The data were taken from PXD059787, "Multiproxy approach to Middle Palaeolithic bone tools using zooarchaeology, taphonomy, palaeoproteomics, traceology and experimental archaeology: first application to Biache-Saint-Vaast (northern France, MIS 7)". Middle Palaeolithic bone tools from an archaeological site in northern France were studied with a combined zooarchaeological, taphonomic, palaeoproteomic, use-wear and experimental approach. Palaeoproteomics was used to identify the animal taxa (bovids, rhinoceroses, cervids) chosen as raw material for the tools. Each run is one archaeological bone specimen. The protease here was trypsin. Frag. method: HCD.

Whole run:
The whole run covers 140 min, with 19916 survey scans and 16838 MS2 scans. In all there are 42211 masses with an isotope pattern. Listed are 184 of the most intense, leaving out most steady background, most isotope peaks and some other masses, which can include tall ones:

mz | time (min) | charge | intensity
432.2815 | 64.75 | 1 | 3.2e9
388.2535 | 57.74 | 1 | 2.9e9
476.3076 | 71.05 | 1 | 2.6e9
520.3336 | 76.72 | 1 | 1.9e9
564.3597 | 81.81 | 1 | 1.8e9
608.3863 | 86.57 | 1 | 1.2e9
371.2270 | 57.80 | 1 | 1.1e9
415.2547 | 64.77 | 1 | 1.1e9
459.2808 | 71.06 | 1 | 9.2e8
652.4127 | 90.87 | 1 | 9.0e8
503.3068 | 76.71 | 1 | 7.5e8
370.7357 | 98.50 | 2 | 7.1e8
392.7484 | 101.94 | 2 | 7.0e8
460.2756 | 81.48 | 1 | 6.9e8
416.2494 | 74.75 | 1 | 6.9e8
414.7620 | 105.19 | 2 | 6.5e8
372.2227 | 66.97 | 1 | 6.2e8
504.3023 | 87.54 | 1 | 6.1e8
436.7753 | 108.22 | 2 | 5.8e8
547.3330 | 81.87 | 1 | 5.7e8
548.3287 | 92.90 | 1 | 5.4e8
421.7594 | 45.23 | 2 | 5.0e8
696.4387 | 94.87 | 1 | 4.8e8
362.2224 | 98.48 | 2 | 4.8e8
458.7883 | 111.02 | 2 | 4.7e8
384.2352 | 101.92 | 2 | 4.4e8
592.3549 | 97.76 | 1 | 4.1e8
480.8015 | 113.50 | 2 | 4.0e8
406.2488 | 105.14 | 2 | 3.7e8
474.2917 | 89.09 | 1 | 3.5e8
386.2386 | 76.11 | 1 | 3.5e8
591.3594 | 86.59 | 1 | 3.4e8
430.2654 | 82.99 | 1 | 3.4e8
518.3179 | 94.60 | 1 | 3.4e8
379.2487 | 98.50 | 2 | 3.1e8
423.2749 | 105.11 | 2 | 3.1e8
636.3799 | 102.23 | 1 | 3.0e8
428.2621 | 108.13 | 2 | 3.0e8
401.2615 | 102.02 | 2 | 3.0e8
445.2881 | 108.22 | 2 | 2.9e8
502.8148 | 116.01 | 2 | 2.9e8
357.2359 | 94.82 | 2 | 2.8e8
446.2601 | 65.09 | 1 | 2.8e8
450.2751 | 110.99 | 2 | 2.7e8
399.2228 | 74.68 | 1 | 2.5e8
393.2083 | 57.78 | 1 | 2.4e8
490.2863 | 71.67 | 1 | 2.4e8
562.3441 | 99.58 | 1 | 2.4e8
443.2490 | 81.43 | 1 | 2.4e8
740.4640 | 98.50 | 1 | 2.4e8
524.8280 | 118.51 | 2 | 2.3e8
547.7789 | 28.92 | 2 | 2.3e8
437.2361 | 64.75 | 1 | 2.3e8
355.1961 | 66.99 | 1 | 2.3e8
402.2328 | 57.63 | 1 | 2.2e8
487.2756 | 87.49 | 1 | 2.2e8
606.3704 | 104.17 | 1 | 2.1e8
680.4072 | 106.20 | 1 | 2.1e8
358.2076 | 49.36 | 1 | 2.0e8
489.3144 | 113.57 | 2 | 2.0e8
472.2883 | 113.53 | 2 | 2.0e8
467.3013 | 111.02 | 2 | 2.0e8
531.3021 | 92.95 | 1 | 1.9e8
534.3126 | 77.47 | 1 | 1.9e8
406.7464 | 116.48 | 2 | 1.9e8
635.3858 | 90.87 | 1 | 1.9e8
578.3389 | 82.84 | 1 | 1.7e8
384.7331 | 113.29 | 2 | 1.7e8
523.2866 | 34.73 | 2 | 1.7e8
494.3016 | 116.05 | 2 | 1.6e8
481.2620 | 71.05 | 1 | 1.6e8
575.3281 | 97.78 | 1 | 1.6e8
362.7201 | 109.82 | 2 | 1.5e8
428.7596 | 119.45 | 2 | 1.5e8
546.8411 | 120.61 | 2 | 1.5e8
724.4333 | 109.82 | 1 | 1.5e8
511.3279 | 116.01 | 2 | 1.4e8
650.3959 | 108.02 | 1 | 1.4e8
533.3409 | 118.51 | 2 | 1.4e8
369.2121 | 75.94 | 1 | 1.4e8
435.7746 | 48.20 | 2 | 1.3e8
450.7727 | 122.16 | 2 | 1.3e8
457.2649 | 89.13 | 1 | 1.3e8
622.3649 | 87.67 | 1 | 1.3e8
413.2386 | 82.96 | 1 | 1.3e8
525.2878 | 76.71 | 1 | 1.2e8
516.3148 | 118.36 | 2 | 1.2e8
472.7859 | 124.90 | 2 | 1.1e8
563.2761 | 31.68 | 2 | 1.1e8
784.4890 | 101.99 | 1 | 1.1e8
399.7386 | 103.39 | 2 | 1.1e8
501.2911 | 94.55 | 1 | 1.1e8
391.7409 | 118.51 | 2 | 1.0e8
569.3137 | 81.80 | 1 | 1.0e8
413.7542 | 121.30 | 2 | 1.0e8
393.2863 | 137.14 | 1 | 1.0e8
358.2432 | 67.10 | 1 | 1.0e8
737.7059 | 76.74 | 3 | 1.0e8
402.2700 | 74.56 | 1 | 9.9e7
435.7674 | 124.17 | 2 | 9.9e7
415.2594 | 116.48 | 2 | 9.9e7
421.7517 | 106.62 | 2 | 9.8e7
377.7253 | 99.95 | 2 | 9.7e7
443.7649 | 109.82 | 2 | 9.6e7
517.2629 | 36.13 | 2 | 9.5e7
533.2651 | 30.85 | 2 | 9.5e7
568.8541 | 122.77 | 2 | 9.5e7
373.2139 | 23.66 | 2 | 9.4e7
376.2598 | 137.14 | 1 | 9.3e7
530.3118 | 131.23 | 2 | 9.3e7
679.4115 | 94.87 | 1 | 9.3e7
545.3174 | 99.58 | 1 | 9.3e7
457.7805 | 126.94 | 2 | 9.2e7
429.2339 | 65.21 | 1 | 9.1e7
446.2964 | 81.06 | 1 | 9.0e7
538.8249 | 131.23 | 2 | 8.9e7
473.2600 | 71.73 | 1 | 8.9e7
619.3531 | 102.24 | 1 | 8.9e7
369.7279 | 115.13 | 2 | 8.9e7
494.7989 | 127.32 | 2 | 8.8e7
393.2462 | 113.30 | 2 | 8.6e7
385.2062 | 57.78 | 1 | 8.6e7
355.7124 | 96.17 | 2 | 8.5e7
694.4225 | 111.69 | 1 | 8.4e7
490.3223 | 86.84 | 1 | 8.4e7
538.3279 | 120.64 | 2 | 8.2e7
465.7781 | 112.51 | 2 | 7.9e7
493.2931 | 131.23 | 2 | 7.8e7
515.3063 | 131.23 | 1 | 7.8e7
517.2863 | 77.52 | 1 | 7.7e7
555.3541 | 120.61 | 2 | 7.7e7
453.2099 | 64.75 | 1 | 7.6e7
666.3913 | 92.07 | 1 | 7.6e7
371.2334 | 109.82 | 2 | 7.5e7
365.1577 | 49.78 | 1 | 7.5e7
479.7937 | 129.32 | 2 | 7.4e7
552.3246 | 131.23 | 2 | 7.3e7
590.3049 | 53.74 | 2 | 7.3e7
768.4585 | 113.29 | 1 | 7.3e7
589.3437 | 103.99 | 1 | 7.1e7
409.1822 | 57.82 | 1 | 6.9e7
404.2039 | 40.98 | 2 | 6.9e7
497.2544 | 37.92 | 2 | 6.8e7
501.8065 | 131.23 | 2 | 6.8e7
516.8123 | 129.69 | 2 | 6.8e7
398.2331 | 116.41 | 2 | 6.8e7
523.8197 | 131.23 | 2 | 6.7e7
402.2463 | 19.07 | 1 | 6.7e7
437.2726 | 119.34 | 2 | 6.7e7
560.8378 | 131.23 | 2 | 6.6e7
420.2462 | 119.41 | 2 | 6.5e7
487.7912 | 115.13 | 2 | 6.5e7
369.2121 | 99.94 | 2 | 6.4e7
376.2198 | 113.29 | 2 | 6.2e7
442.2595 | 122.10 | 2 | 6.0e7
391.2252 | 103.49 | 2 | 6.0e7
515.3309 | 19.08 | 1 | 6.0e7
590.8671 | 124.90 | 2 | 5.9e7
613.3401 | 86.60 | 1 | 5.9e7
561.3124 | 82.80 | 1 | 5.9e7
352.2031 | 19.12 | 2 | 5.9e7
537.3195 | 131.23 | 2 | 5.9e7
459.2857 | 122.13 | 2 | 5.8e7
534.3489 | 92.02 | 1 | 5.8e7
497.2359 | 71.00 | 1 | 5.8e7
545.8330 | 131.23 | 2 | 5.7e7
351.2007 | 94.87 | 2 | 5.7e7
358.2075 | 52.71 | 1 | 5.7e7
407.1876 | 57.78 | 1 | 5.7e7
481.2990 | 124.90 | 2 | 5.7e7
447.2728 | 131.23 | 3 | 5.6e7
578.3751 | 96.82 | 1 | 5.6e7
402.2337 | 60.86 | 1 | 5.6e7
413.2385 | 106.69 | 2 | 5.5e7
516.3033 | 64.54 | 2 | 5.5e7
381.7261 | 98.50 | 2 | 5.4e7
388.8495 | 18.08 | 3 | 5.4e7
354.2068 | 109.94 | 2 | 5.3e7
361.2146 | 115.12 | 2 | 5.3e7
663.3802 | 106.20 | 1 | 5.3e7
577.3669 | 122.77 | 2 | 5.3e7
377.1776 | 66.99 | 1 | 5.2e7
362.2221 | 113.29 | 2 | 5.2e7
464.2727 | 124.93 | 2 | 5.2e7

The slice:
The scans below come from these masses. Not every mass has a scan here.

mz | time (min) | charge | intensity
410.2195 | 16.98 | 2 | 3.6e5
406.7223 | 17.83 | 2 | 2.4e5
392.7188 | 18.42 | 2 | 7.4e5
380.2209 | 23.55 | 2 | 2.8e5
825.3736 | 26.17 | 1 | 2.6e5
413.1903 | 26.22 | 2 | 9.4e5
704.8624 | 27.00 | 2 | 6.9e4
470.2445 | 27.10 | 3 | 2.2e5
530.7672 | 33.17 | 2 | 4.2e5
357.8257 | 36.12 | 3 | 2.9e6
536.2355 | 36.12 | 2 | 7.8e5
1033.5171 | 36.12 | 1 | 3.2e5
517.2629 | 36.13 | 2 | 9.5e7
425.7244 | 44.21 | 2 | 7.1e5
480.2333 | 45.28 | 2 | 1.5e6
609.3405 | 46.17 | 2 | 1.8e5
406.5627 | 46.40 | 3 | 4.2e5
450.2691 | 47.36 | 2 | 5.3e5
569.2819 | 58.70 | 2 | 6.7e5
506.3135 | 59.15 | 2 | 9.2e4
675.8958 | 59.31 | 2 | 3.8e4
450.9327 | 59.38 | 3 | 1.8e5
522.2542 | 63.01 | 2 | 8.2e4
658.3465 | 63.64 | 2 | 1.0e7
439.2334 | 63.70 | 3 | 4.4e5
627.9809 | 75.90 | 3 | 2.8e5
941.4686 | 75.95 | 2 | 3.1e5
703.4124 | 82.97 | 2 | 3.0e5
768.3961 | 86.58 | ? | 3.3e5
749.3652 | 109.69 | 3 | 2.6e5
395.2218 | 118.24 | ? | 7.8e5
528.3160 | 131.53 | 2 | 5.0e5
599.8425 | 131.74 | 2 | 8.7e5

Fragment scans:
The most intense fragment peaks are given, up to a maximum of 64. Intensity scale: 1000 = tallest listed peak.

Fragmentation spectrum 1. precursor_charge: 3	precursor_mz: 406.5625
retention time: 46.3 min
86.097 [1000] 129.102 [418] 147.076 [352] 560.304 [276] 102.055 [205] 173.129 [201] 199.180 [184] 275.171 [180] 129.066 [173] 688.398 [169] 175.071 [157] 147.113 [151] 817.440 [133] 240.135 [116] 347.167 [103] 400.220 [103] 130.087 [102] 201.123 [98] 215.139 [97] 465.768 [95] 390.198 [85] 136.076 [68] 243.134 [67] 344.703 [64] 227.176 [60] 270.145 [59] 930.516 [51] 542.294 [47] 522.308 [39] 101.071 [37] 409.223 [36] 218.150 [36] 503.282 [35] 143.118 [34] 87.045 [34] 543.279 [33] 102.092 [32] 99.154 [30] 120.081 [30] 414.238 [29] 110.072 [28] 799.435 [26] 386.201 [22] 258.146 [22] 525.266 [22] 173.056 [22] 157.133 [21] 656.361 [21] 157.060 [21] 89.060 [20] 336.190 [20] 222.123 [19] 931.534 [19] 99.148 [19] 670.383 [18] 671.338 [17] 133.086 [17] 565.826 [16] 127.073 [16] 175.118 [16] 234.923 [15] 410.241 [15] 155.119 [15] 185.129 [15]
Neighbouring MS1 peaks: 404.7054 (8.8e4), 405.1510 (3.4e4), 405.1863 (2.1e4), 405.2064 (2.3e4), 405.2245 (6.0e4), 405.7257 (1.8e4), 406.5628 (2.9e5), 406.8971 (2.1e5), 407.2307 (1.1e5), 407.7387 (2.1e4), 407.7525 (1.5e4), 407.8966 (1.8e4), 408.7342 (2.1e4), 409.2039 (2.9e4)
Annotated peaks:
- 147.113: y(1) +K
- 218.150: y(2) +A
- 275.171: y(3) +G
- 390.198: y(4) +D
- 503.282: y(5) +L
- 560.304: y(6) +G
- 688.398: y(7) +K
- 344.703: y(7)(2+)
- 817.440: y(8) +E
- 409.223: y(8)(2+)
- 465.768: y(9)(2+) +L
- 522.308: y(10)(2+) +L
- 565.826: y(11)(2+) +S
- 175.071: b(2) +SS
- 129.102: y(1)-H2O
- 130.087: y(1)-NH3
- 201.123: y(2)-NH3
- 258.146: y(3)-NH3
- 542.294: y(6)-H2O
- 543.279: y(6)-NH3
- 670.383: y(7)-H2O
- 336.190: y(7)-NH3(2+)
- 799.435: y(8)-H2O
- 400.220: y(8)-H2O(2+)
- 157.060: b(2)-H2O
- 270.145: b(3)-H2O
- 147.076: a(2)
- 101.071: internal GA-CO
- 129.066: internal GA
- 173.056: internal DG
- 199.180: internal LL-CO
- 215.139: internal LE-CO
- 227.176: internal LL
- 243.134: internal LE
- 414.238: internal KGLD
- 86.097: imm(L/I)
- 102.055: imm(E)
Candidate sequences: {"SSLLEKGLDGAK": "99%"}

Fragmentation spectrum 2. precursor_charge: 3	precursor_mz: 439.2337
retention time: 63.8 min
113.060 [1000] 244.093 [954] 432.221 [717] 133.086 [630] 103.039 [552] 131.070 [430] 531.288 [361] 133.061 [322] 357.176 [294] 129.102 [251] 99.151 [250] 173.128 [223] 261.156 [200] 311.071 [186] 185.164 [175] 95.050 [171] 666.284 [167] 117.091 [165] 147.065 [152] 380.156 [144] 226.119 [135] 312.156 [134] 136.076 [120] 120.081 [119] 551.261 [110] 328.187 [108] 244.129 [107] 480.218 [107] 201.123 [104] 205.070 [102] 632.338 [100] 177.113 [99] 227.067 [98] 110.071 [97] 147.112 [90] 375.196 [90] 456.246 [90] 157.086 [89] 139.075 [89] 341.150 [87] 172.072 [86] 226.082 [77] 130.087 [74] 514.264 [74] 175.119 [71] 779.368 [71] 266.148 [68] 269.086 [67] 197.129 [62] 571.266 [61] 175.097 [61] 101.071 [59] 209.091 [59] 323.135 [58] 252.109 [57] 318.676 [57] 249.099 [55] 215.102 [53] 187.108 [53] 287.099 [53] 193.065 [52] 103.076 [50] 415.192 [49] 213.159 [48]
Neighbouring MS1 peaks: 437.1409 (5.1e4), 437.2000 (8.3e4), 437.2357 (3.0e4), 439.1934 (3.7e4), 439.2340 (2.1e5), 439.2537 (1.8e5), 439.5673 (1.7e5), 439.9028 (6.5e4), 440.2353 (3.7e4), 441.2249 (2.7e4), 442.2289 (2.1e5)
Annotated peaks:
- 147.112: y(1) +K
- 261.156: y(2) +N
- 375.196: y(3) +N
- 432.221: y(4) +G
- 531.288: y(5) +V
- 266.148: y(5)(2+)
- 632.338: y(6) +T
- 244.093: b(2) +DQ
- 357.176: b(3) +I
- 456.246: b(4) +V
- 571.266: b(5) +D
- 129.102: y(1)-H2O
- 130.087: y(1)-NH3
- 244.129: y(2)-NH3
- 415.192: y(4)-NH3
- 514.264: y(5)-NH3
- 226.082: b(2)-H2O
- 227.067: b(2)-NH3
- 328.187: internal IVD
- 101.071: imm(Q)
Candidate sequences: {"DQIVDLTVGNNK": "99%"}

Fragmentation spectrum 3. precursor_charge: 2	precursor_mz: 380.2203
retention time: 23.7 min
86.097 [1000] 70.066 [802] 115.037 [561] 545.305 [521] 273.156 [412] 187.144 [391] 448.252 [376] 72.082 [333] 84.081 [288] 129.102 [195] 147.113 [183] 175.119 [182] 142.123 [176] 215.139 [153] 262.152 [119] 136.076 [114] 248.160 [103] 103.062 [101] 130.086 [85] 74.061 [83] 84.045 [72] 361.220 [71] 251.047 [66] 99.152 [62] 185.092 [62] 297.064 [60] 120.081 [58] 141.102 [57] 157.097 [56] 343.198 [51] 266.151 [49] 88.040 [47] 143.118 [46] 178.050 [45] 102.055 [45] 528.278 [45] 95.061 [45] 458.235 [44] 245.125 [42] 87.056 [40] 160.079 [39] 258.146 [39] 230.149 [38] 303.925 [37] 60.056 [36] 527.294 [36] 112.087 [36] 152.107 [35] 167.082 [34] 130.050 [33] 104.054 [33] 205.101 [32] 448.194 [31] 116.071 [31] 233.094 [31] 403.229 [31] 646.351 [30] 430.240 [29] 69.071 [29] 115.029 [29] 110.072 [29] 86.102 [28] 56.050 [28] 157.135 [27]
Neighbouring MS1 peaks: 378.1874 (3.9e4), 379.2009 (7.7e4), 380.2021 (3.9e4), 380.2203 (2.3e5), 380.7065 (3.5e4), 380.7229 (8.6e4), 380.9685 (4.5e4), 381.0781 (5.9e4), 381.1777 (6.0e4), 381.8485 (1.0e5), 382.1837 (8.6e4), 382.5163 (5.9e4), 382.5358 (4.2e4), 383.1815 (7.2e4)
Annotated peaks:
- 175.119: y(1) +R
- 262.152: y(2) +S
- 361.220: y(3) +V
- 448.252: y(4) +S
- 545.305: y(5) +P
- 273.156: y(5)(2+)
- 646.351: y(6) +T
- 215.139: b(2) +IT
- 245.125: y(2)-NH3
- 430.240: y(4)-H2O
- 527.294: y(5)-H2O
- 528.278: y(5)-NH3
- 187.144: a(2)
- 157.097: internal PS-CO
- 167.082: internal PS-H2O
- 185.092: internal PS
- 70.066: imm(P)
- 72.082: imm(V)
- 74.061: imm(T)
- 86.097: imm(L/I)
- 112.087: imm(R-NH3)
Candidate sequences: {"ITPSVSR": "98%"}

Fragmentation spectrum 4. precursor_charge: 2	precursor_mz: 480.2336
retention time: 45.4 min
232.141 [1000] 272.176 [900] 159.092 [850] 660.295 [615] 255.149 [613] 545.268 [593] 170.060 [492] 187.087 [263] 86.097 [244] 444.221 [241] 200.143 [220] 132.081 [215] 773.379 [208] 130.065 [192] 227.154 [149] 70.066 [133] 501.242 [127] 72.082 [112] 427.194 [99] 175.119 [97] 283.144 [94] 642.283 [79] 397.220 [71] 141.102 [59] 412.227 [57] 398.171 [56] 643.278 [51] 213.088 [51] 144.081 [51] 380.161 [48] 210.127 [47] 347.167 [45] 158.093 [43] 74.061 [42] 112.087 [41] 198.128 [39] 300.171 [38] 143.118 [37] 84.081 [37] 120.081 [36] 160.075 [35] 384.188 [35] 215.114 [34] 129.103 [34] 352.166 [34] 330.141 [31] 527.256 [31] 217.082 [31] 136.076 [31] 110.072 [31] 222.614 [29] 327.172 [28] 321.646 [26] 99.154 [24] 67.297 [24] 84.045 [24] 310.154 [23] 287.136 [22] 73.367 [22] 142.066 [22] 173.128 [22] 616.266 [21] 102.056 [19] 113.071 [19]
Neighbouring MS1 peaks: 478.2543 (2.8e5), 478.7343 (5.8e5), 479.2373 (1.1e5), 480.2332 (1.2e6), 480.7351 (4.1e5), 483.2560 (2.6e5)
Annotated peaks:
- 175.119: y(1) +R
- 232.141: y(2) +G
- 347.167: y(3) +D
- 444.221: y(4) +P
- 222.614: y(4)(2+)
- 545.268: y(5) +T
- 660.295: y(6) +D
- 773.379: y(7) +I
- 300.171: b(2) +WI
- 158.093: y(1)-NH3
- 215.114: y(2)-NH3
- 330.141: y(3)-NH3
- 427.194: y(4)-NH3
- 527.256: y(5)-H2O
- 642.283: y(6)-H2O
- 321.646: y(6)-H2O(2+)
- 272.176: a(2)
- 213.088: internal PD
- 217.082: internal DT
- 70.066: imm(P)
- 74.061: imm(T)
- 86.097: imm(L/I)
- 112.087: imm(R-NH3)
- 159.092: imm(W)
Candidate sequences: {"WIDTPDGR": "99%"}

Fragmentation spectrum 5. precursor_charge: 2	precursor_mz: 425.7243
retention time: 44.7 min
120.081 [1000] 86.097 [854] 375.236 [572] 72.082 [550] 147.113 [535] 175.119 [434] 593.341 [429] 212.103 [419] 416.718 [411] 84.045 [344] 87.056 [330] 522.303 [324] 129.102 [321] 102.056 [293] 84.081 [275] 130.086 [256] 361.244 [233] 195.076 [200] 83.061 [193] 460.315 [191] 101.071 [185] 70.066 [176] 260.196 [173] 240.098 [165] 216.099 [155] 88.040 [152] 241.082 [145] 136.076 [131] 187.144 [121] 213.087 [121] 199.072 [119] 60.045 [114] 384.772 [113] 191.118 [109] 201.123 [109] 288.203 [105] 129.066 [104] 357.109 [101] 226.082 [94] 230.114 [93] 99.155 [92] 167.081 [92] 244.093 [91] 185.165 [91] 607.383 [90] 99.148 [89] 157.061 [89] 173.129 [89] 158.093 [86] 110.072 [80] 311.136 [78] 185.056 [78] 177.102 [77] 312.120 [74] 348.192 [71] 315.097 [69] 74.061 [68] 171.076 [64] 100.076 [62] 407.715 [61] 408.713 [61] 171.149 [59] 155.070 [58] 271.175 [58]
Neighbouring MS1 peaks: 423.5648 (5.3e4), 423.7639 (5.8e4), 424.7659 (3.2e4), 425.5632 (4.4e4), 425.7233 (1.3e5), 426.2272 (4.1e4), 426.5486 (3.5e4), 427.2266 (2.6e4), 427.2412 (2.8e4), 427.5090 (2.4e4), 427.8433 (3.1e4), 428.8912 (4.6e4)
Annotated peaks:
- 175.119: y(1) +R
- 288.203: y(2) +I
- 375.236: y(3) +S
- 522.303: y(4) +F
- 593.341: y(5) +A
- 158.093: y(1)-NH3
- 271.175: y(2)-NH3
- 240.098: b(2)-H2O
- 241.082: b(2)-NH3
- 311.136: b(3)-H2O
- 312.120: b(3)-NH3
- 101.071: a(1)
- 230.114: a(2)
- 416.718: precursor-H2O(2+)
- 348.192: internal FSI
- 60.045: imm(S)
- 84.045: imm(E-H2O)
- 86.097: imm(L/I)
- 102.056: imm(E)
- 120.081: imm(F)
Candidate sequences: {"QEAFSIR": "90%"}

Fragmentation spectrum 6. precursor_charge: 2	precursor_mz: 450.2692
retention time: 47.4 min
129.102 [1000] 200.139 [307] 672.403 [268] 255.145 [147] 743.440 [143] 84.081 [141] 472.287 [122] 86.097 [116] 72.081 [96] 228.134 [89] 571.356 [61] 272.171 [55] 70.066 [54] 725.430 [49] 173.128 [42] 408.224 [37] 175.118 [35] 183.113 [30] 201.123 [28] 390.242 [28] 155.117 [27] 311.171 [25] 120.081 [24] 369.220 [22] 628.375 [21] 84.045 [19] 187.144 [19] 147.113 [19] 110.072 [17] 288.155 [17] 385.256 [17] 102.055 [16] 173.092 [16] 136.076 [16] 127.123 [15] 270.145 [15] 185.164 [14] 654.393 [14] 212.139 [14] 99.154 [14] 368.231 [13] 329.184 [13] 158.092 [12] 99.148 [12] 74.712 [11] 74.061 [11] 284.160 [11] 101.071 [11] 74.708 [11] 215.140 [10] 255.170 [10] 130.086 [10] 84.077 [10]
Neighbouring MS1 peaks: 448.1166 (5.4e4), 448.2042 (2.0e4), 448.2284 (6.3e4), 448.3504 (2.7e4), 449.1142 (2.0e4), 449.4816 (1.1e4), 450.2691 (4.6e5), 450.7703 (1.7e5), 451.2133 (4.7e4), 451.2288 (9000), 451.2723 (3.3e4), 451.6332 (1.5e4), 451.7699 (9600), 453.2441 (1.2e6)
Annotated peaks:
- 175.118: y(1) +R
- 272.171: y(2) +P
- 472.287: y(4) +VT
- 672.403: y(6) +LS
- 228.134: b(2) +QV
- 158.092: y(1)-NH3
- 255.145: y(2)-NH3
- 654.393: y(6)-H2O
- 101.071: a(1)
- 200.139: a(2)
- 173.128: internal LS-CO
- 183.113: internal LS-H2O
- 201.123: internal LS
- 270.145: internal SVT-H2O
- 288.155: internal SVT
- 70.066: imm(P)
- 72.081: imm(V)
- 74.061: imm(T)
- 84.045: imm(Q-NH3)
- 86.097: imm(L/I)
Candidate sequences: {"QVLSVTPR": "25%", "QVISVTPR": "25%"}

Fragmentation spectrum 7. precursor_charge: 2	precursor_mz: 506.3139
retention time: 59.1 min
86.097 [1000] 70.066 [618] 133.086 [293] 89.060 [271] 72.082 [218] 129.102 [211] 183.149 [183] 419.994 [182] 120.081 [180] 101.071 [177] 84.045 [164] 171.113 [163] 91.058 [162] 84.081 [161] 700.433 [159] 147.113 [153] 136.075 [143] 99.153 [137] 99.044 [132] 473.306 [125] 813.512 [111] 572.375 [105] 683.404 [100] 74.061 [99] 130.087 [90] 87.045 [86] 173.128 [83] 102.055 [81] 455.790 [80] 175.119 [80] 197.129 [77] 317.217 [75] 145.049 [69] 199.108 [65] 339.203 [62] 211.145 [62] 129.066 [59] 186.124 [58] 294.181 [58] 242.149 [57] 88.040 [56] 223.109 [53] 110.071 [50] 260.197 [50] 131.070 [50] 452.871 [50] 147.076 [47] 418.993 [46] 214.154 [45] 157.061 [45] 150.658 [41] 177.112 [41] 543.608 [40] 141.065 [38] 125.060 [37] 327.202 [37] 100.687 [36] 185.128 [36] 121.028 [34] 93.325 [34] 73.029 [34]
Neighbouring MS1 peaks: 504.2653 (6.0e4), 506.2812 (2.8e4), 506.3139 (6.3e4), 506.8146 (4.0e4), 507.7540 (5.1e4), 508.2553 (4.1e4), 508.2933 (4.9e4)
Annotated peaks:
- 147.113: y(1) +K
- 260.197: y(2) +L
- 317.217: y(3) +G
- 473.306: y(5) +GV
- 572.375: y(6) +V
- 700.433: y(7) +Q
- 813.512: y(8) +L
- 455.790: y(9)(2+) +P
- 199.108: b(2) +TP
- 129.102: y(1)-H2O
- 130.087: y(1)-NH3
- 683.404: y(7)-NH3
- 294.181: b(3)-H2O
- 74.061: a(1)
- 171.113: a(2)
- 183.149: internal PL-CO
- 211.145: internal PL
- 214.154: internal LQ-CO
- 242.149: internal LQ
- 327.202: internal GVGL
- 339.203: internal PLQ
- 70.066: imm(P)
- 72.082: imm(V)
- 84.045: imm(Q-NH3)
- 84.081: imm(K-NH3)
- 86.097: imm(L/I)
- 101.071: imm(Q)
Candidate sequences: {"TPLQVGVGLK": "99%"}

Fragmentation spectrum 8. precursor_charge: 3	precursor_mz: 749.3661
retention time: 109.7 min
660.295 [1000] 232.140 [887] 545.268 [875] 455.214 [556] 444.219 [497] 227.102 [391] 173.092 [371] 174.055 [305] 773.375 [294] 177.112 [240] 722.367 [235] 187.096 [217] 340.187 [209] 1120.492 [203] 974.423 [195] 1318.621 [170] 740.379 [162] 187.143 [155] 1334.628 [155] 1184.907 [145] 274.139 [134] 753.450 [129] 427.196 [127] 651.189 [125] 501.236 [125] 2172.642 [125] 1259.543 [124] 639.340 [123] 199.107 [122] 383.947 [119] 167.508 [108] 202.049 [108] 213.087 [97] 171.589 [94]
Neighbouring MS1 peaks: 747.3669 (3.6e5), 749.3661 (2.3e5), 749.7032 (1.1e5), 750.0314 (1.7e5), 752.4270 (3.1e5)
Annotated peaks:
- 232.140: y(2) +GR
- 444.219: y(4) +PD
- 545.268: y(5) +T
- 660.295: y(6) +D
- 773.375: y(7) +I
- 173.092: b(2) +TA
- 274.139: b(3) +T
- 427.196: y(4)-NH3
- 199.107: internal TP
- 213.087: internal PD
- 227.102: internal PE
- 340.187: internal PEI
- 455.214: internal PEID
Candidate sequences: {"TATPEIDLTTLEWIDTPDGR at M+2": "90%"}

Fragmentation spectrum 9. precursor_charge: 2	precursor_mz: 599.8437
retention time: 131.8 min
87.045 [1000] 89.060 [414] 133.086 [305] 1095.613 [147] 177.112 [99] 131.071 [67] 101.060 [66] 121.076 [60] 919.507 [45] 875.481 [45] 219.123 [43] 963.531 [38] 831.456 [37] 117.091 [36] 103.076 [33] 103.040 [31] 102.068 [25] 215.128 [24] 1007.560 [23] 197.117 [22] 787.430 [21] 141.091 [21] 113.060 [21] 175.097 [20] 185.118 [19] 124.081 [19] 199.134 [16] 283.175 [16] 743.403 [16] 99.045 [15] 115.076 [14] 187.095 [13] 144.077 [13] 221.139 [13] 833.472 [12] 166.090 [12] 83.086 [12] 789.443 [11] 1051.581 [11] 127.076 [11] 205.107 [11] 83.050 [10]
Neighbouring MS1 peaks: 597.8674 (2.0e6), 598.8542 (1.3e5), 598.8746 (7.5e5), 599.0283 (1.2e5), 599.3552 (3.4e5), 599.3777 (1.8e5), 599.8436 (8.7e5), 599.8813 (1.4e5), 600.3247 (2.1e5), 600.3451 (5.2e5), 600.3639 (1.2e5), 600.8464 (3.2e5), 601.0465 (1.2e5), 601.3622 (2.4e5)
Annotated peaks: -
Candidate sequences: unassigned

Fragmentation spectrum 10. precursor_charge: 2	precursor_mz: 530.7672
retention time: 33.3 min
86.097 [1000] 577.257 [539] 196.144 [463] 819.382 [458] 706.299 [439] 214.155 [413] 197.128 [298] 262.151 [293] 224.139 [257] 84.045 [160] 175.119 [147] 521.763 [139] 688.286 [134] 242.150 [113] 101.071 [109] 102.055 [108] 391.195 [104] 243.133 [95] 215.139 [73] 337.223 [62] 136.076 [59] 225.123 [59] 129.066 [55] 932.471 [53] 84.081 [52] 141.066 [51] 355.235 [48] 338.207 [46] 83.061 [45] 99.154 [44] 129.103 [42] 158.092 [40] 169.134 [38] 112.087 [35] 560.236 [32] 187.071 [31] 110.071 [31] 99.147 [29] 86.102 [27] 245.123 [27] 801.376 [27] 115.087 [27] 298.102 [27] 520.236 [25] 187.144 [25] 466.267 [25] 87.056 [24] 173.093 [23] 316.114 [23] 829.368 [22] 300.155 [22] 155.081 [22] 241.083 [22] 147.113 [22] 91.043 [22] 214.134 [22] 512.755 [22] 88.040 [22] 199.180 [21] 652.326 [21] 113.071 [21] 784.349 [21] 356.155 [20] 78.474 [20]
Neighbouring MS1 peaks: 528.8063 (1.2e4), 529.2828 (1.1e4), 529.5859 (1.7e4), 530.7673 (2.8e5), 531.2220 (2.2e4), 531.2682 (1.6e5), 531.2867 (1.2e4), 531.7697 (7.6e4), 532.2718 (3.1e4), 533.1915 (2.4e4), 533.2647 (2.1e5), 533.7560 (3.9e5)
Annotated peaks:
- 175.119: y(1) +R
- 262.151: y(2) +S
- 391.195: y(3) +E
- 520.236: y(4) +E
- 577.257: y(5) +G
- 706.299: y(6) +E
- 819.382: y(7) +L
- 932.471: y(8) +L
- 242.150: b(2) +QL
- 355.235: b(3) +L
- 158.092: y(1)-NH3
- 245.123: y(2)-NH3
- 560.236: y(5)-NH3
- 688.286: y(6)-H2O
- 801.376: y(7)-H2O
- 224.139: b(2)-H2O
- 225.123: b(2)-NH3
- 337.223: b(3)-H2O
- 338.207: b(3)-NH3
- 466.267: b(4)-H2O
- 652.326: b(6)-H2O
- 101.071: a(1)
- 214.155: a(2)
- 521.763: precursor-H2O(2+)
- 187.071: internal EG
- 215.139: internal LE-CO
- 243.133: internal LE
- 298.102: internal EGE-H2O
- 300.155: internal LEG
- 316.114: internal EGE
- 84.045: imm(E-H2O)
- 86.097: imm(L/I)
- 102.055: imm(E)
- 112.087: imm(R-NH3)
Candidate sequences: {"QLLEGEESR": "99%"}

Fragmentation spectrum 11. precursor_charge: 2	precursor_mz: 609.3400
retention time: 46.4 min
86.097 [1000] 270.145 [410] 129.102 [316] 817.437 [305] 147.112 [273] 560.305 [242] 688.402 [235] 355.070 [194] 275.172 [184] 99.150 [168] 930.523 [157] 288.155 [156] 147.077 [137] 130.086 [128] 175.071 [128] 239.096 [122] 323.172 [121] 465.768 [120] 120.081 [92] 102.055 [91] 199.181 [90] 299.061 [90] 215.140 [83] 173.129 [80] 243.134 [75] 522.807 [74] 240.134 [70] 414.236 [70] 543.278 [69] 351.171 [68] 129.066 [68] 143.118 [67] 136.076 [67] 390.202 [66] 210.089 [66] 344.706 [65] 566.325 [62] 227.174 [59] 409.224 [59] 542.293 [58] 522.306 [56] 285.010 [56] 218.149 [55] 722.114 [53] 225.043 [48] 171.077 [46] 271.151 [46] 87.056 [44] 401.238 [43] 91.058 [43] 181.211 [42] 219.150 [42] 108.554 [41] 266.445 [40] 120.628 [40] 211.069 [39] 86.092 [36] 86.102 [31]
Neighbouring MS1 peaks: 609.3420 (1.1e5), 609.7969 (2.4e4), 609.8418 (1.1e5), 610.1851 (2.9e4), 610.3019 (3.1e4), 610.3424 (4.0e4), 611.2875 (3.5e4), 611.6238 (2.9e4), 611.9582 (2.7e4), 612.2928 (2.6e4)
The same neutral mass as scan 1, in a different charge state and at about the same time. Shared peaks include that scan's y(4), y(6), y(7), y(7)(2+), y(8), y(8)(2+), y(9)(2+) and y(10)(2+).
Annotated peaks:
- 147.112: y(1) +K
- 218.149: y(2) +A
- 275.172: y(3) +G
- 390.202: y(4) +D
- 560.305: y(6) +GL
- 688.402: y(7) +K
- 344.706: y(7)(2+)
- 817.437: y(8) +E
- 409.224: y(8)(2+)
- 930.523: y(9) +L
- 465.768: y(9)(2+)
- 522.306: y(10)(2+) +L
- 175.071: b(2) +SS
- 288.155: b(3) +L
- 401.238: b(4) +L
- 129.102: y(1)-H2O
- 130.086: y(1)-NH3
- 542.293: y(6)-H2O
- 543.278: y(6)-NH3
- 270.145: b(3)-H2O
- 147.077: a(2)
- 129.066: internal GA
- 199.181: internal LL-CO
- 215.140: internal LE-CO
- 227.174: internal LL
- 243.134: internal LE
- 414.236: internal KGLD
- 86.097: imm(L/I)
- 102.055: imm(E)
Candidate sequences: {"SSLLEKGLDGAK": "99%"}

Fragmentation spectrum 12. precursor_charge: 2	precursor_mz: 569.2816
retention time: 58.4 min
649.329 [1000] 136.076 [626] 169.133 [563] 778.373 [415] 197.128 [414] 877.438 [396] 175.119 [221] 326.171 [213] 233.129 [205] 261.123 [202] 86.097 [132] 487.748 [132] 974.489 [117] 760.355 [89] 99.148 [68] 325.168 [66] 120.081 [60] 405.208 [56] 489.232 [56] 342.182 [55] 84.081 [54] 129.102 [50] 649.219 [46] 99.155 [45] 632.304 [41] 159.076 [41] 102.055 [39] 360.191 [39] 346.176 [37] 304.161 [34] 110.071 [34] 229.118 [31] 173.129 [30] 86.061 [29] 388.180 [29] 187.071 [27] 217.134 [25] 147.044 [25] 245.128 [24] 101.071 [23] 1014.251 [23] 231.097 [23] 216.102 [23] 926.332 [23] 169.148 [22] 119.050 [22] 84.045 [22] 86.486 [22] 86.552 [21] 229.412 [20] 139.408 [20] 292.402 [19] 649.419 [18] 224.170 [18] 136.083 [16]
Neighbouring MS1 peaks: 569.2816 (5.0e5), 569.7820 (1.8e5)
Annotated peaks:
- 175.119: y(1) +R
- 304.161: y(2) +E
- 405.208: y(3) +T
- 649.329: y(5) +PF
- 325.168: y(5)(2+)
- 778.373: y(6) +E
- 877.438: y(7) +V
- 974.489: y(8) +P
- 487.748: y(8)(2+)
- 261.123: b(2) +YP
- 360.191: b(3) +V
- 489.232: b(4) +E
- 388.180: y(3)-NH3
- 632.304: y(5)-NH3
- 760.355: y(6)-H2O
- 342.182: b(3)-H2O
- 233.129: a(2)
- 169.133: internal PV-CO
- 197.128: internal PV
- 217.134: internal PF-CO
- 229.118: internal VE
- 231.097: internal TE
- 245.128: internal PF
- 326.171: internal PVE
- 346.176: internal PFT
- 84.045: imm(E-H2O)
- 102.055: imm(E)
- 120.081: imm(F)
- 136.076: imm(Y)
Candidate sequences: {"YPVEPFTER": "99%"}

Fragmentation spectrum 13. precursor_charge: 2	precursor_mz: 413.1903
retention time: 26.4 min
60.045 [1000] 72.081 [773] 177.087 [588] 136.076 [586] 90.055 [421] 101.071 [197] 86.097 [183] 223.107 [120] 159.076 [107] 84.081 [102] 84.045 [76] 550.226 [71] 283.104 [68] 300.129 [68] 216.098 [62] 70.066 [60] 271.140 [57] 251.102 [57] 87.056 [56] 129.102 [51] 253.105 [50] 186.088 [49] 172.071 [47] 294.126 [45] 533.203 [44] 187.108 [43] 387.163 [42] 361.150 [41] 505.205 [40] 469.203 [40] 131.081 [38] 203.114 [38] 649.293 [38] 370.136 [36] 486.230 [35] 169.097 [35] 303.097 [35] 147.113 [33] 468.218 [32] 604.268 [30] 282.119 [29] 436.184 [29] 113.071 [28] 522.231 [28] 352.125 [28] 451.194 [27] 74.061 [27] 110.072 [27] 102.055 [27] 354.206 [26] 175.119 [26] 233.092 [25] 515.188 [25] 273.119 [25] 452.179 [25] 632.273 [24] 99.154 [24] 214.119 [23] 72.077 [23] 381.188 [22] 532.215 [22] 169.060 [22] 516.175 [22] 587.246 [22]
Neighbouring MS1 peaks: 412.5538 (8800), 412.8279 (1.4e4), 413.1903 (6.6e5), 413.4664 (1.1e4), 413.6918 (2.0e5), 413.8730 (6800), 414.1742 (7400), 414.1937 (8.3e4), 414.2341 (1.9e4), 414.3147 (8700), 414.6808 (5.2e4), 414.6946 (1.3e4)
Annotated peaks:
- 90.055: y(1) +A
- 177.087: y(2) +S
- 251.102: b(2) +YS
- 436.184: b(4) +QG
- 550.226: b(5) +N
- 649.293: b(6) +V
- 159.076: y(2)-H2O
- 233.092: b(2)-H2O
- 361.150: b(3)-H2O
- 532.215: b(5)-H2O
- 533.203: b(5)-NH3
- 632.273: b(6)-NH3
- 223.107: a(2)
- 522.231: a(5)
- 169.097: internal VS-H2O
- 172.071: internal GN
- 186.088: internal QG
- 187.108: internal VS
- 214.119: internal NV
- 216.098: internal SQ
- 271.140: internal GNV
- 273.119: internal SQG
- 300.129: internal QGN
- 387.163: internal SQGN
- 60.045: imm(S)
- 72.081: imm(V)
- 84.045: imm(Q-NH3)
- 87.056: imm(N)
- 101.071: imm(Q)
- 136.076: imm(Y)
Candidate sequences: {"YSQGNVSA": "98%"}

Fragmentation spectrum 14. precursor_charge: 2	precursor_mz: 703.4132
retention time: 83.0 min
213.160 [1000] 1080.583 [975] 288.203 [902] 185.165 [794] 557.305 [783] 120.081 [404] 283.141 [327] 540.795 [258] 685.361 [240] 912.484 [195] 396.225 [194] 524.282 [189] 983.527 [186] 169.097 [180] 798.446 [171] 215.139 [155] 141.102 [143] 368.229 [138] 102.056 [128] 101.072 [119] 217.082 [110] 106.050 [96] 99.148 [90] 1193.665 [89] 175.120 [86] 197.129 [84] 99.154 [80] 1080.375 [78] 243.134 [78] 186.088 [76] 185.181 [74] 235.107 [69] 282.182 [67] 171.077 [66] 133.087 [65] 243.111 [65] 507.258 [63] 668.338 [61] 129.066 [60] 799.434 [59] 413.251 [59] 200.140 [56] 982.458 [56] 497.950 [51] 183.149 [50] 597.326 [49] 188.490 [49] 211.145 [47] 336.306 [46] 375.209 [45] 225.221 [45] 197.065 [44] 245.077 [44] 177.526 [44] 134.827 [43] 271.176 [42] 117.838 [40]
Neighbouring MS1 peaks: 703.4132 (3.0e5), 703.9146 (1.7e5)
Annotated peaks:
- 175.120: y(1) +R
- 288.203: y(2) +L
- 557.305: y(5) +PGD
- 685.361: y(6) +Q
- 798.446: y(7) +L
- 912.484: y(8) +N
- 983.527: y(9) +A
- 1080.583: y(10) +P
- 540.795: y(10)(2+)
- 1193.665: y(11) +L
- 213.160: b(2) +LV
- 271.176: y(2)-NH3
- 668.338: y(6)-NH3
- 185.165: a(2)
- 141.102: internal PA-CO
- 169.097: internal PA
- 183.149: internal LP-CO
- 186.088: internal AN
- 211.145: internal LP
- 282.182: internal LPA
- 283.141: internal PAN
- 396.225: internal LPAN
- 524.282: internal PANLQ
- 101.072: imm(Q)
Candidate sequences: {"LVLPANLQPGDLR": "99%"}

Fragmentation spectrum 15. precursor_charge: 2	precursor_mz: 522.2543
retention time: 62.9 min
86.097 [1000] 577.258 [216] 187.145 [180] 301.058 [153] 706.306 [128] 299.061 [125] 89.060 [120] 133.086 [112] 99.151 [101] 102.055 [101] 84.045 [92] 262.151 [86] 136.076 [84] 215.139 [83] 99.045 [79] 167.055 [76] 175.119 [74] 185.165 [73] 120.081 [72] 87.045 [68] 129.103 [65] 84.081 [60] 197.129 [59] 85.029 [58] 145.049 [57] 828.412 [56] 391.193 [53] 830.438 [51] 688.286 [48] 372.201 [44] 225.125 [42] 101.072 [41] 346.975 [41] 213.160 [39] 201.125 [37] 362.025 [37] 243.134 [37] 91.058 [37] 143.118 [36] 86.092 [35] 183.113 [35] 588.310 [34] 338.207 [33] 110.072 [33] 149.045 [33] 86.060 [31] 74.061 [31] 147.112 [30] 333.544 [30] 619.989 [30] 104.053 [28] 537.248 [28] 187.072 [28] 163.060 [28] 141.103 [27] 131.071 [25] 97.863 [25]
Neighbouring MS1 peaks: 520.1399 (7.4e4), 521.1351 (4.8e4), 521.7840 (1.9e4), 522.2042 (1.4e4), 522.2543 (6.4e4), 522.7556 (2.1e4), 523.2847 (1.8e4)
Relative to scan 10, the neutral mass is about 17.03 Da lighter. Shared peaks include scan 10's y(1), y(2), y(3), y(5) and y(6). Moved by the same mass: that scan's b(2) to 225.125, b(3) to 338.207.
Annotated peaks:
- 175.119: y(1) +R
- 262.151: y(2) +S
- 391.193: y(3) +E
- 577.258: y(5) +GE
- 706.306: y(6) +E
- 225.125: b(2) +(pyro)-QL
- 338.207: b(3) +L
- 688.286: y(6)-H2O
- 84.045: a(1)
- 197.129: a(2)
- 187.072: internal EG
- 215.139: internal LE-CO
- 243.134: internal LE
- 86.097: imm(L/I)
- 101.072: imm(Q)
- 102.055: imm(E)
Candidate sequences: {"(pyro)-QLLEGEESR": "99%"}

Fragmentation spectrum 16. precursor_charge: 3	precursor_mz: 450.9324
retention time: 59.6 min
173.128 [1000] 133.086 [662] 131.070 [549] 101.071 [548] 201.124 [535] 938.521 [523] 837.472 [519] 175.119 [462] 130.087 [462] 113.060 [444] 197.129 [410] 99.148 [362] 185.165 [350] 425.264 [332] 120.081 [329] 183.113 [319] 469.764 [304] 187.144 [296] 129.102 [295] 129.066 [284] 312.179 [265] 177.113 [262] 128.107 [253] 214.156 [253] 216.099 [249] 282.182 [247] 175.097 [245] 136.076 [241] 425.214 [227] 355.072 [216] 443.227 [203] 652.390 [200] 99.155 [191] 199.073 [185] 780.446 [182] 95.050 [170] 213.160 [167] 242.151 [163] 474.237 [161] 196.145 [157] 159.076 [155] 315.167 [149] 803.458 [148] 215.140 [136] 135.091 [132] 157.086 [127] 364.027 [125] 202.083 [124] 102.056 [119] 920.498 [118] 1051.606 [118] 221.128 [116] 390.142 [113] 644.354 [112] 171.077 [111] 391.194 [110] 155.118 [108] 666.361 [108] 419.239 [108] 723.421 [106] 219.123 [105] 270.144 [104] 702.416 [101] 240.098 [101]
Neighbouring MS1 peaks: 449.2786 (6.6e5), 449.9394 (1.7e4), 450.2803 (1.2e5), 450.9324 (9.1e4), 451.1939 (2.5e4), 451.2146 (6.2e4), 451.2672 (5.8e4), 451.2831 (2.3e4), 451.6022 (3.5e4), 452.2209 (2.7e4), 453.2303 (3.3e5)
Annotated peaks:
- 175.119: y(1) +R
- 312.179: y(2) +H
- 425.264: y(3) +L
- 652.390: y(5) +NI
- 723.421: y(6) +A
- 780.446: y(7) +G
- 837.472: y(8) +G
- 419.239: y(8)(2+)
- 938.521: y(9) +T
- 469.764: y(9)(2+)
- 1051.606: y(10) +L
- 201.124: b(2) +VT
- 920.498: y(9)-H2O
- 183.113: b(2)-H2O
- 282.182: b(3)-H2O
- 173.128: a(2)
- 216.099: internal TGG
Candidate sequences: {"VTVLTGGANILHR": "99%"}

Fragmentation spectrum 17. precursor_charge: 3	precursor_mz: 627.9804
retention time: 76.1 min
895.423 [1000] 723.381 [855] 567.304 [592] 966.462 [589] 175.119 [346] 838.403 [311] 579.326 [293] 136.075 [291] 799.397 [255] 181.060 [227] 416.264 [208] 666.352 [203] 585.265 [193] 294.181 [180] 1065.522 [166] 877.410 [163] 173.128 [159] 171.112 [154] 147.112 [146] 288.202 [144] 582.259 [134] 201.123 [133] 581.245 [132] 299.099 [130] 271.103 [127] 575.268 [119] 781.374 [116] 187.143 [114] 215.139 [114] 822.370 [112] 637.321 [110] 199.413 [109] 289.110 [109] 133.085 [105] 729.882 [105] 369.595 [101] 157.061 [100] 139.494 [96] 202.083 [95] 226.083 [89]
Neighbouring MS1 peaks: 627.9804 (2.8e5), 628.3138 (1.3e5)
Annotated peaks:
- 175.119: y(1) +R
- 288.202: y(2) +L
- 416.264: y(3) +Q
- 579.326: y(4) +Y
- 666.352: y(5) +S
- 723.381: y(6) +G
- 838.403: y(7) +D
- 895.423: y(8) +G
- 966.462: y(9) +A
- 1065.522: y(10) +V
- 202.083: b(3) +GGS
- 289.110: b(4) +S
- 877.410: y(8)-H2O
- 271.103: b(4)-H2O
- 585.265: b(8)-H2O
- 799.397: b(10)-H2O
- 171.112: internal GL
- 173.128: internal TV-CO
- 187.143: internal LT-CO
- 201.123: internal TV
- 215.139: internal LT
- 136.075: imm(Y)
Candidate sequences: {"GGSSGSGLLTVAGDGSYQLR": "99%"}

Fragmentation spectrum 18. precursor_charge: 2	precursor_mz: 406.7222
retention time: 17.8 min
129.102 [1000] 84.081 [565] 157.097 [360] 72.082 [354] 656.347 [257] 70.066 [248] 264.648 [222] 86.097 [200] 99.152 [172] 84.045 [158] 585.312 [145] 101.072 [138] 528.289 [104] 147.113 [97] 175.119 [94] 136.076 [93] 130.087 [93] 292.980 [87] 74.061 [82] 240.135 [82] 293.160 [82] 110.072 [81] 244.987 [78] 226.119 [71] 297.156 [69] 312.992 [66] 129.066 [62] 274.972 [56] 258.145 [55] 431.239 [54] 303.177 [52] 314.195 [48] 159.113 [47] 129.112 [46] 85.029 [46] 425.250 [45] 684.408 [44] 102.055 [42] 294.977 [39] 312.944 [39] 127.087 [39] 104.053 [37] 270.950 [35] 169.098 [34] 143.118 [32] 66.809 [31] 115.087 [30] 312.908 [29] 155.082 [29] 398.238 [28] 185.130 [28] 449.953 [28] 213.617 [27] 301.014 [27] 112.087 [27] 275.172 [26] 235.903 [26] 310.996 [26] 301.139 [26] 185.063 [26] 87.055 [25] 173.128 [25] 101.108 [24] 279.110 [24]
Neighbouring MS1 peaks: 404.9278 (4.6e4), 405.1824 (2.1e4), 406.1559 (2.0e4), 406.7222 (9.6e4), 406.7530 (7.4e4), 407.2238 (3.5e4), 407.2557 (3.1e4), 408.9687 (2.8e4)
Annotated peaks:
- 175.119: y(1) +R
- 303.177: y(3) +GA
- 431.239: y(4) +Q
- 528.289: y(5) +P
- 264.648: y(5)(2+)
- 585.312: y(6) +G
- 293.160: y(6)(2+)
- 656.347: y(7) +A
- 157.097: b(2) +GV
- 129.102: a(2)
- 127.087: internal GP-CO
- 129.066: internal AG
- 155.082: internal GP
- 226.119: internal PQ
- 70.066: imm(P)
- 72.082: imm(V)
- 84.045: imm(Q-NH3)
- 101.072: imm(Q)
- 112.087: imm(R-NH3)
- 129.112: imm(R)
Candidate sequences: {"GVAGPQGAR": "99%"}

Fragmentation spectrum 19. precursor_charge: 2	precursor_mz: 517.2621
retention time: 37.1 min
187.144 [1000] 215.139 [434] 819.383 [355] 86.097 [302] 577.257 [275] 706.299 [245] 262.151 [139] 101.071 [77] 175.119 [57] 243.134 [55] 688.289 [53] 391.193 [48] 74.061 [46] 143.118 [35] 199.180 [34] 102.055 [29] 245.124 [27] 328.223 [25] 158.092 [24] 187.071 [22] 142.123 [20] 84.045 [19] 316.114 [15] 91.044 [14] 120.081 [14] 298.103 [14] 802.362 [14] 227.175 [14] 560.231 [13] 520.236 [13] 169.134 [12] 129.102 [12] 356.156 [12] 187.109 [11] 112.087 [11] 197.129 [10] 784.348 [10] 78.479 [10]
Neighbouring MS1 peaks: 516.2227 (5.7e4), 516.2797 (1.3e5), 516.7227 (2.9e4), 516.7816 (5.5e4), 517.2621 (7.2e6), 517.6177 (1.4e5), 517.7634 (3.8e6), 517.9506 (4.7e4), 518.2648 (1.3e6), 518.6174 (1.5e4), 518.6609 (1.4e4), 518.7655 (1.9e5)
Annotated peaks:
- 175.119: y(1) +R
- 262.151: y(2) +S
- 391.193: y(3) +E
- 520.236: y(4) +E
- 577.257: y(5) +G
- 706.299: y(6) +E
- 819.383: y(7) +L
- 215.139: b(2) +TL
- 328.223: b(3) +L
- 158.092: y(1)-NH3
- 245.124: y(2)-NH3
- 560.231: y(5)-NH3
- 688.289: y(6)-H2O
- 802.362: y(7)-NH3
- 197.129: b(2)-H2O
- 74.061: a(1)
- 187.144: a(2)
- 187.071: internal EG
- 199.180: internal LL-CO
- 227.175: internal LL
- 243.134: internal LE
- 298.103: internal EGE-H2O
- 316.114: internal EGE
- 84.045: imm(E-H2O)
- 86.097: imm(L/I)
- 102.055: imm(E)
- 112.087: imm(R-NH3)
Candidate sequences: {"TLLEGEESR": "99%"}

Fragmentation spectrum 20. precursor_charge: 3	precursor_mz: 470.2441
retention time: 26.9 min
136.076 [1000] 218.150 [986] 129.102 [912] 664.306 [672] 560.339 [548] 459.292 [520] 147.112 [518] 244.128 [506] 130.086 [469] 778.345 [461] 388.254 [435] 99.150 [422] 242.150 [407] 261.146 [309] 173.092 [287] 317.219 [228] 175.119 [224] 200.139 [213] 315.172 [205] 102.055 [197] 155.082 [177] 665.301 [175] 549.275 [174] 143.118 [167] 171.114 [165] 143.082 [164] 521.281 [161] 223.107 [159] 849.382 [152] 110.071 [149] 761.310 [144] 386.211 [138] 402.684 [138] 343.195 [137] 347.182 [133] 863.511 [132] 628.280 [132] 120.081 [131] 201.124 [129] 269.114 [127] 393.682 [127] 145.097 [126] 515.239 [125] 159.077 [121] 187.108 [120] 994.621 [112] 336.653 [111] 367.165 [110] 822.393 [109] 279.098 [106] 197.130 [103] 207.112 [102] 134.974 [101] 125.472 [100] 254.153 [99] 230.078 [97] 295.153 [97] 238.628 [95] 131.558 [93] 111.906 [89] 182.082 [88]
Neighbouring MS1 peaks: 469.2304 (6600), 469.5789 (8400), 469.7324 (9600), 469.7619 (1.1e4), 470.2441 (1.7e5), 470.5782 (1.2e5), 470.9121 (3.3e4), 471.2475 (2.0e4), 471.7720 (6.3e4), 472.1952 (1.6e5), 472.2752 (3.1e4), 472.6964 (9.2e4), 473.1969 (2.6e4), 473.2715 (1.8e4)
Annotated peaks:
- 147.112: y(1) +K
- 218.150: y(2) +A
- 317.219: y(3) +V
- 388.254: y(4) +A
- 459.292: y(5) +A
- 560.339: y(6) +T
- 159.077: b(2) +GT
- 315.172: b(3) +R
- 386.211: b(4) +A
- 549.275: b(5) +Y
- 664.306: b(6) +D
- 778.345: b(7) +N
- 849.382: b(8) +A
- 129.102: y(1)-H2O
- 130.086: y(1)-NH3
- 200.139: y(2)-H2O
- 201.124: y(2)-NH3
- 761.310: b(7)-NH3
- 521.281: a(5)
- 143.082: internal AA
- 143.118: internal AV-CO
- 145.097: internal AT-CO
- 155.082: internal AT-H2O
- 171.114: internal AV
- 173.092: internal AT
- 230.078: internal DN
- 242.150: internal AAV
- 244.128: internal ATA
- 279.098: internal YD
- 343.195: internal TAAV
- 136.076: imm(Y)
Candidate sequences: {"GTRAYDNATAAVAK": "99%"}

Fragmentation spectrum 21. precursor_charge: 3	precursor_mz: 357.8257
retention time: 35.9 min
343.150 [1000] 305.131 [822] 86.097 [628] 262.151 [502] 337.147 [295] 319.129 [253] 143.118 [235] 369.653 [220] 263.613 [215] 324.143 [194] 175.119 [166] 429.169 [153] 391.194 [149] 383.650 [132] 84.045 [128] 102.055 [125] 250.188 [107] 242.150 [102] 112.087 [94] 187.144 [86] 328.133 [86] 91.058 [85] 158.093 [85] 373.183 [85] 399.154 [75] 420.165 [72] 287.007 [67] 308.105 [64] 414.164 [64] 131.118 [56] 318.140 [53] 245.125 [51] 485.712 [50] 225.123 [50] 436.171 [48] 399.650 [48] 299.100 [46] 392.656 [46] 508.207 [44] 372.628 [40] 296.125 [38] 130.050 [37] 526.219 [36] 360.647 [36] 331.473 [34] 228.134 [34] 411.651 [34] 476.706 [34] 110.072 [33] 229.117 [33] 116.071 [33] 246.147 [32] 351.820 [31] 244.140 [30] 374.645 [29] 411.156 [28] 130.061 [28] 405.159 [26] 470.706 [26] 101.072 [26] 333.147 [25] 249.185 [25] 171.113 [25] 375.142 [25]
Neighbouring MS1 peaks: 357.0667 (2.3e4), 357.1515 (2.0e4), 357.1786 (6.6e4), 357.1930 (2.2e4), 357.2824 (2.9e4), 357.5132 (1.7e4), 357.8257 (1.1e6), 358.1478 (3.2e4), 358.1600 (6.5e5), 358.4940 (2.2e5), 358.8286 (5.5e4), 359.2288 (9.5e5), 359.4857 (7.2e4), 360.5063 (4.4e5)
Compared with scan 19, this peptide measures about 37.95 Da heavier. Recurring here: that scan's y(1), y(2) and y(3).
Annotated peaks:
- 175.119: y(1) +R
- 262.151: y(2) +S
- 391.194: y(3) +E
- 372.628: y(6)(2+) +E(ca)GE
- 429.169: y(7)(2+) +L
- 485.712: y(8)(2+) +L
- 324.143: y(8)(3+)
- 158.093: y(1)-NH3
- 244.140: y(2)-H2O
- 245.125: y(2)-NH3
- 373.183: y(3)-H2O
- 420.165: y(7)-H2O(2+)
- 476.706: y(8)-H2O(2+)
- 187.144: a(2)
- 351.820: precursor-H2O(3+)
- 84.045: imm(E-H2O)
- 86.097: imm(L/I)
- 102.055: imm(E)
- 112.087: imm(R-NH3)
Candidate sequences: {"TLLEGEESR and a calcium ion in place of two protons (+37.947 Da), position not fixed by the fragments": "90%"}

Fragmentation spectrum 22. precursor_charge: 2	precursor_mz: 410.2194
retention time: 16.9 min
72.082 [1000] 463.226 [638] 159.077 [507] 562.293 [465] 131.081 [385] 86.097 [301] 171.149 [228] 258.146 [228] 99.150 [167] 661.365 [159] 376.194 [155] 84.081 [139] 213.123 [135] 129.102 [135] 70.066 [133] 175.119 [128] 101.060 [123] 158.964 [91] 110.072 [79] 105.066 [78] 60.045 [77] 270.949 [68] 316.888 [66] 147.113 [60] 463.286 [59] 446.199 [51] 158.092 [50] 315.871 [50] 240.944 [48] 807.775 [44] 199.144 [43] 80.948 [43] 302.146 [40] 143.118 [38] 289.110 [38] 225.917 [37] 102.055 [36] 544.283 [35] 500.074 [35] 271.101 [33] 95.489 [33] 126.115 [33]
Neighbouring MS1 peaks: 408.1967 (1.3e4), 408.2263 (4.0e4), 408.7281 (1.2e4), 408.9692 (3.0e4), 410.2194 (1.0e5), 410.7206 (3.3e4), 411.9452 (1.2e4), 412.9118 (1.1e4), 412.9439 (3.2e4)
Annotated peaks:
- 175.119: y(1) +R
- 376.194: y(4) +GGS
- 463.226: y(5) +S
- 562.293: y(6) +V
- 661.365: y(7) +V
- 159.077: b(2) +SA
- 258.146: b(3) +V
- 158.092: y(1)-NH3
- 302.146: y(3)-NH3
- 446.199: y(5)-NH3
- 544.283: y(6)-H2O
- 60.045: a(1)
- 131.081: a(2)
- 171.149: internal VV-CO
- 199.144: internal VV
- 72.082: imm(V)
Candidate sequences: {"SAVVSGGSR": "99%"}

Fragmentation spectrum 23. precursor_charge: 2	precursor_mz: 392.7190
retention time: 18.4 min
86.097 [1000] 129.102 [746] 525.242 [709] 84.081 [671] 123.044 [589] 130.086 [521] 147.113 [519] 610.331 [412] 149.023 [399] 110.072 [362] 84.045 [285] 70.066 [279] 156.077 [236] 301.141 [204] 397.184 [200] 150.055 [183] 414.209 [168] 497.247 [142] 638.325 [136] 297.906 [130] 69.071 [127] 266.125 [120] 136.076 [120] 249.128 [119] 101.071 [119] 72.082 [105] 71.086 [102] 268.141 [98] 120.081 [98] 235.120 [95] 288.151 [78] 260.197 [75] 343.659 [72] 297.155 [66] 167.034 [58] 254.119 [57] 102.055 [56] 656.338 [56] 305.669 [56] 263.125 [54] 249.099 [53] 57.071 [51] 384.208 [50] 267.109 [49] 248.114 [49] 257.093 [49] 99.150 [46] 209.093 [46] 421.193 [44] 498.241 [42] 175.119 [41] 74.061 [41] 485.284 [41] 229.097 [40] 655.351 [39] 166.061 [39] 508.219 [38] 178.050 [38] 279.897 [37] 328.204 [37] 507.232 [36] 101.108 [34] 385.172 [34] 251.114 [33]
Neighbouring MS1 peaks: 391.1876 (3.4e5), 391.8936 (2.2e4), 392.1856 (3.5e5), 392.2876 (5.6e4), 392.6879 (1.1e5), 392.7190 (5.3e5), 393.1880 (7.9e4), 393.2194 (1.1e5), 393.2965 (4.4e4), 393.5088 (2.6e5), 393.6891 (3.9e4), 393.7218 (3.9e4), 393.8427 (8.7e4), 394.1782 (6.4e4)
Annotated peaks: -
Candidate sequences: no reliable match

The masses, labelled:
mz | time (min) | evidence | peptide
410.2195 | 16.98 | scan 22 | SAVVSGGSR
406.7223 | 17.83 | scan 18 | GVAGPQGAR
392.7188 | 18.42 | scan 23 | no label
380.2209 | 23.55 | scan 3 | ITPSVSR
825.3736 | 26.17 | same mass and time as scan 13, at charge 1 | YSQGNVSA
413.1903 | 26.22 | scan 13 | YSQGNVSA
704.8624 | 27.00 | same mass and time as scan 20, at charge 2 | GTRAYDNATAAVAK
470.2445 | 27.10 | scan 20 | GTRAYDNATAAVAK
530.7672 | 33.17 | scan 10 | QLLEGEESR
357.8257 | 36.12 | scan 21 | TLLEGEESR plus a calcium ion in place of two protons (+37.947 Da), site not determined
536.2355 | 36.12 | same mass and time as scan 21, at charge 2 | TLLEGEESR with a calcium ion in place of two protons (+37.947 Da); the site is not settled
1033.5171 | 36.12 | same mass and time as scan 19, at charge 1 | TLLEGEESR
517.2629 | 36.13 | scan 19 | TLLEGEESR
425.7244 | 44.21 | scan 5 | QEAFSIR
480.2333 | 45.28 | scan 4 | WIDTPDGR
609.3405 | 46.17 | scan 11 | SSLLEKGLDGAK
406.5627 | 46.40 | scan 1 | SSLLEKGLDGAK
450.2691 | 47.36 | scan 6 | QVLSVTPR (only a guess)
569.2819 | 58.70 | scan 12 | YPVEPFTER
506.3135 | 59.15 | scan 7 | TPLQVGVGLK
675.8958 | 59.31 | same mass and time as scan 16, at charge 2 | VTVLTGGANILHR
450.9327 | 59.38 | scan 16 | VTVLTGGANILHR
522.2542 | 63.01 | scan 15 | (pyro)-QLLEGEESR
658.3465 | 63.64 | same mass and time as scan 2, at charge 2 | DQIVDLTVGNNK
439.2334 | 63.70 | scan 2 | DQIVDLTVGNNK
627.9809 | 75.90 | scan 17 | GGSSGSGLLTVAGDGSYQLR
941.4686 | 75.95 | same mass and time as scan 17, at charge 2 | GGSSGSGLLTVAGDGSYQLR
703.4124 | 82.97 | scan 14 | LVLPANLQPGDLR
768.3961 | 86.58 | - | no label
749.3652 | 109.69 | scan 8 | TATPEIDLTTLEWIDTPDGR at M+2
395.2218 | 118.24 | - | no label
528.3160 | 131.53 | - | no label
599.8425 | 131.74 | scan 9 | no label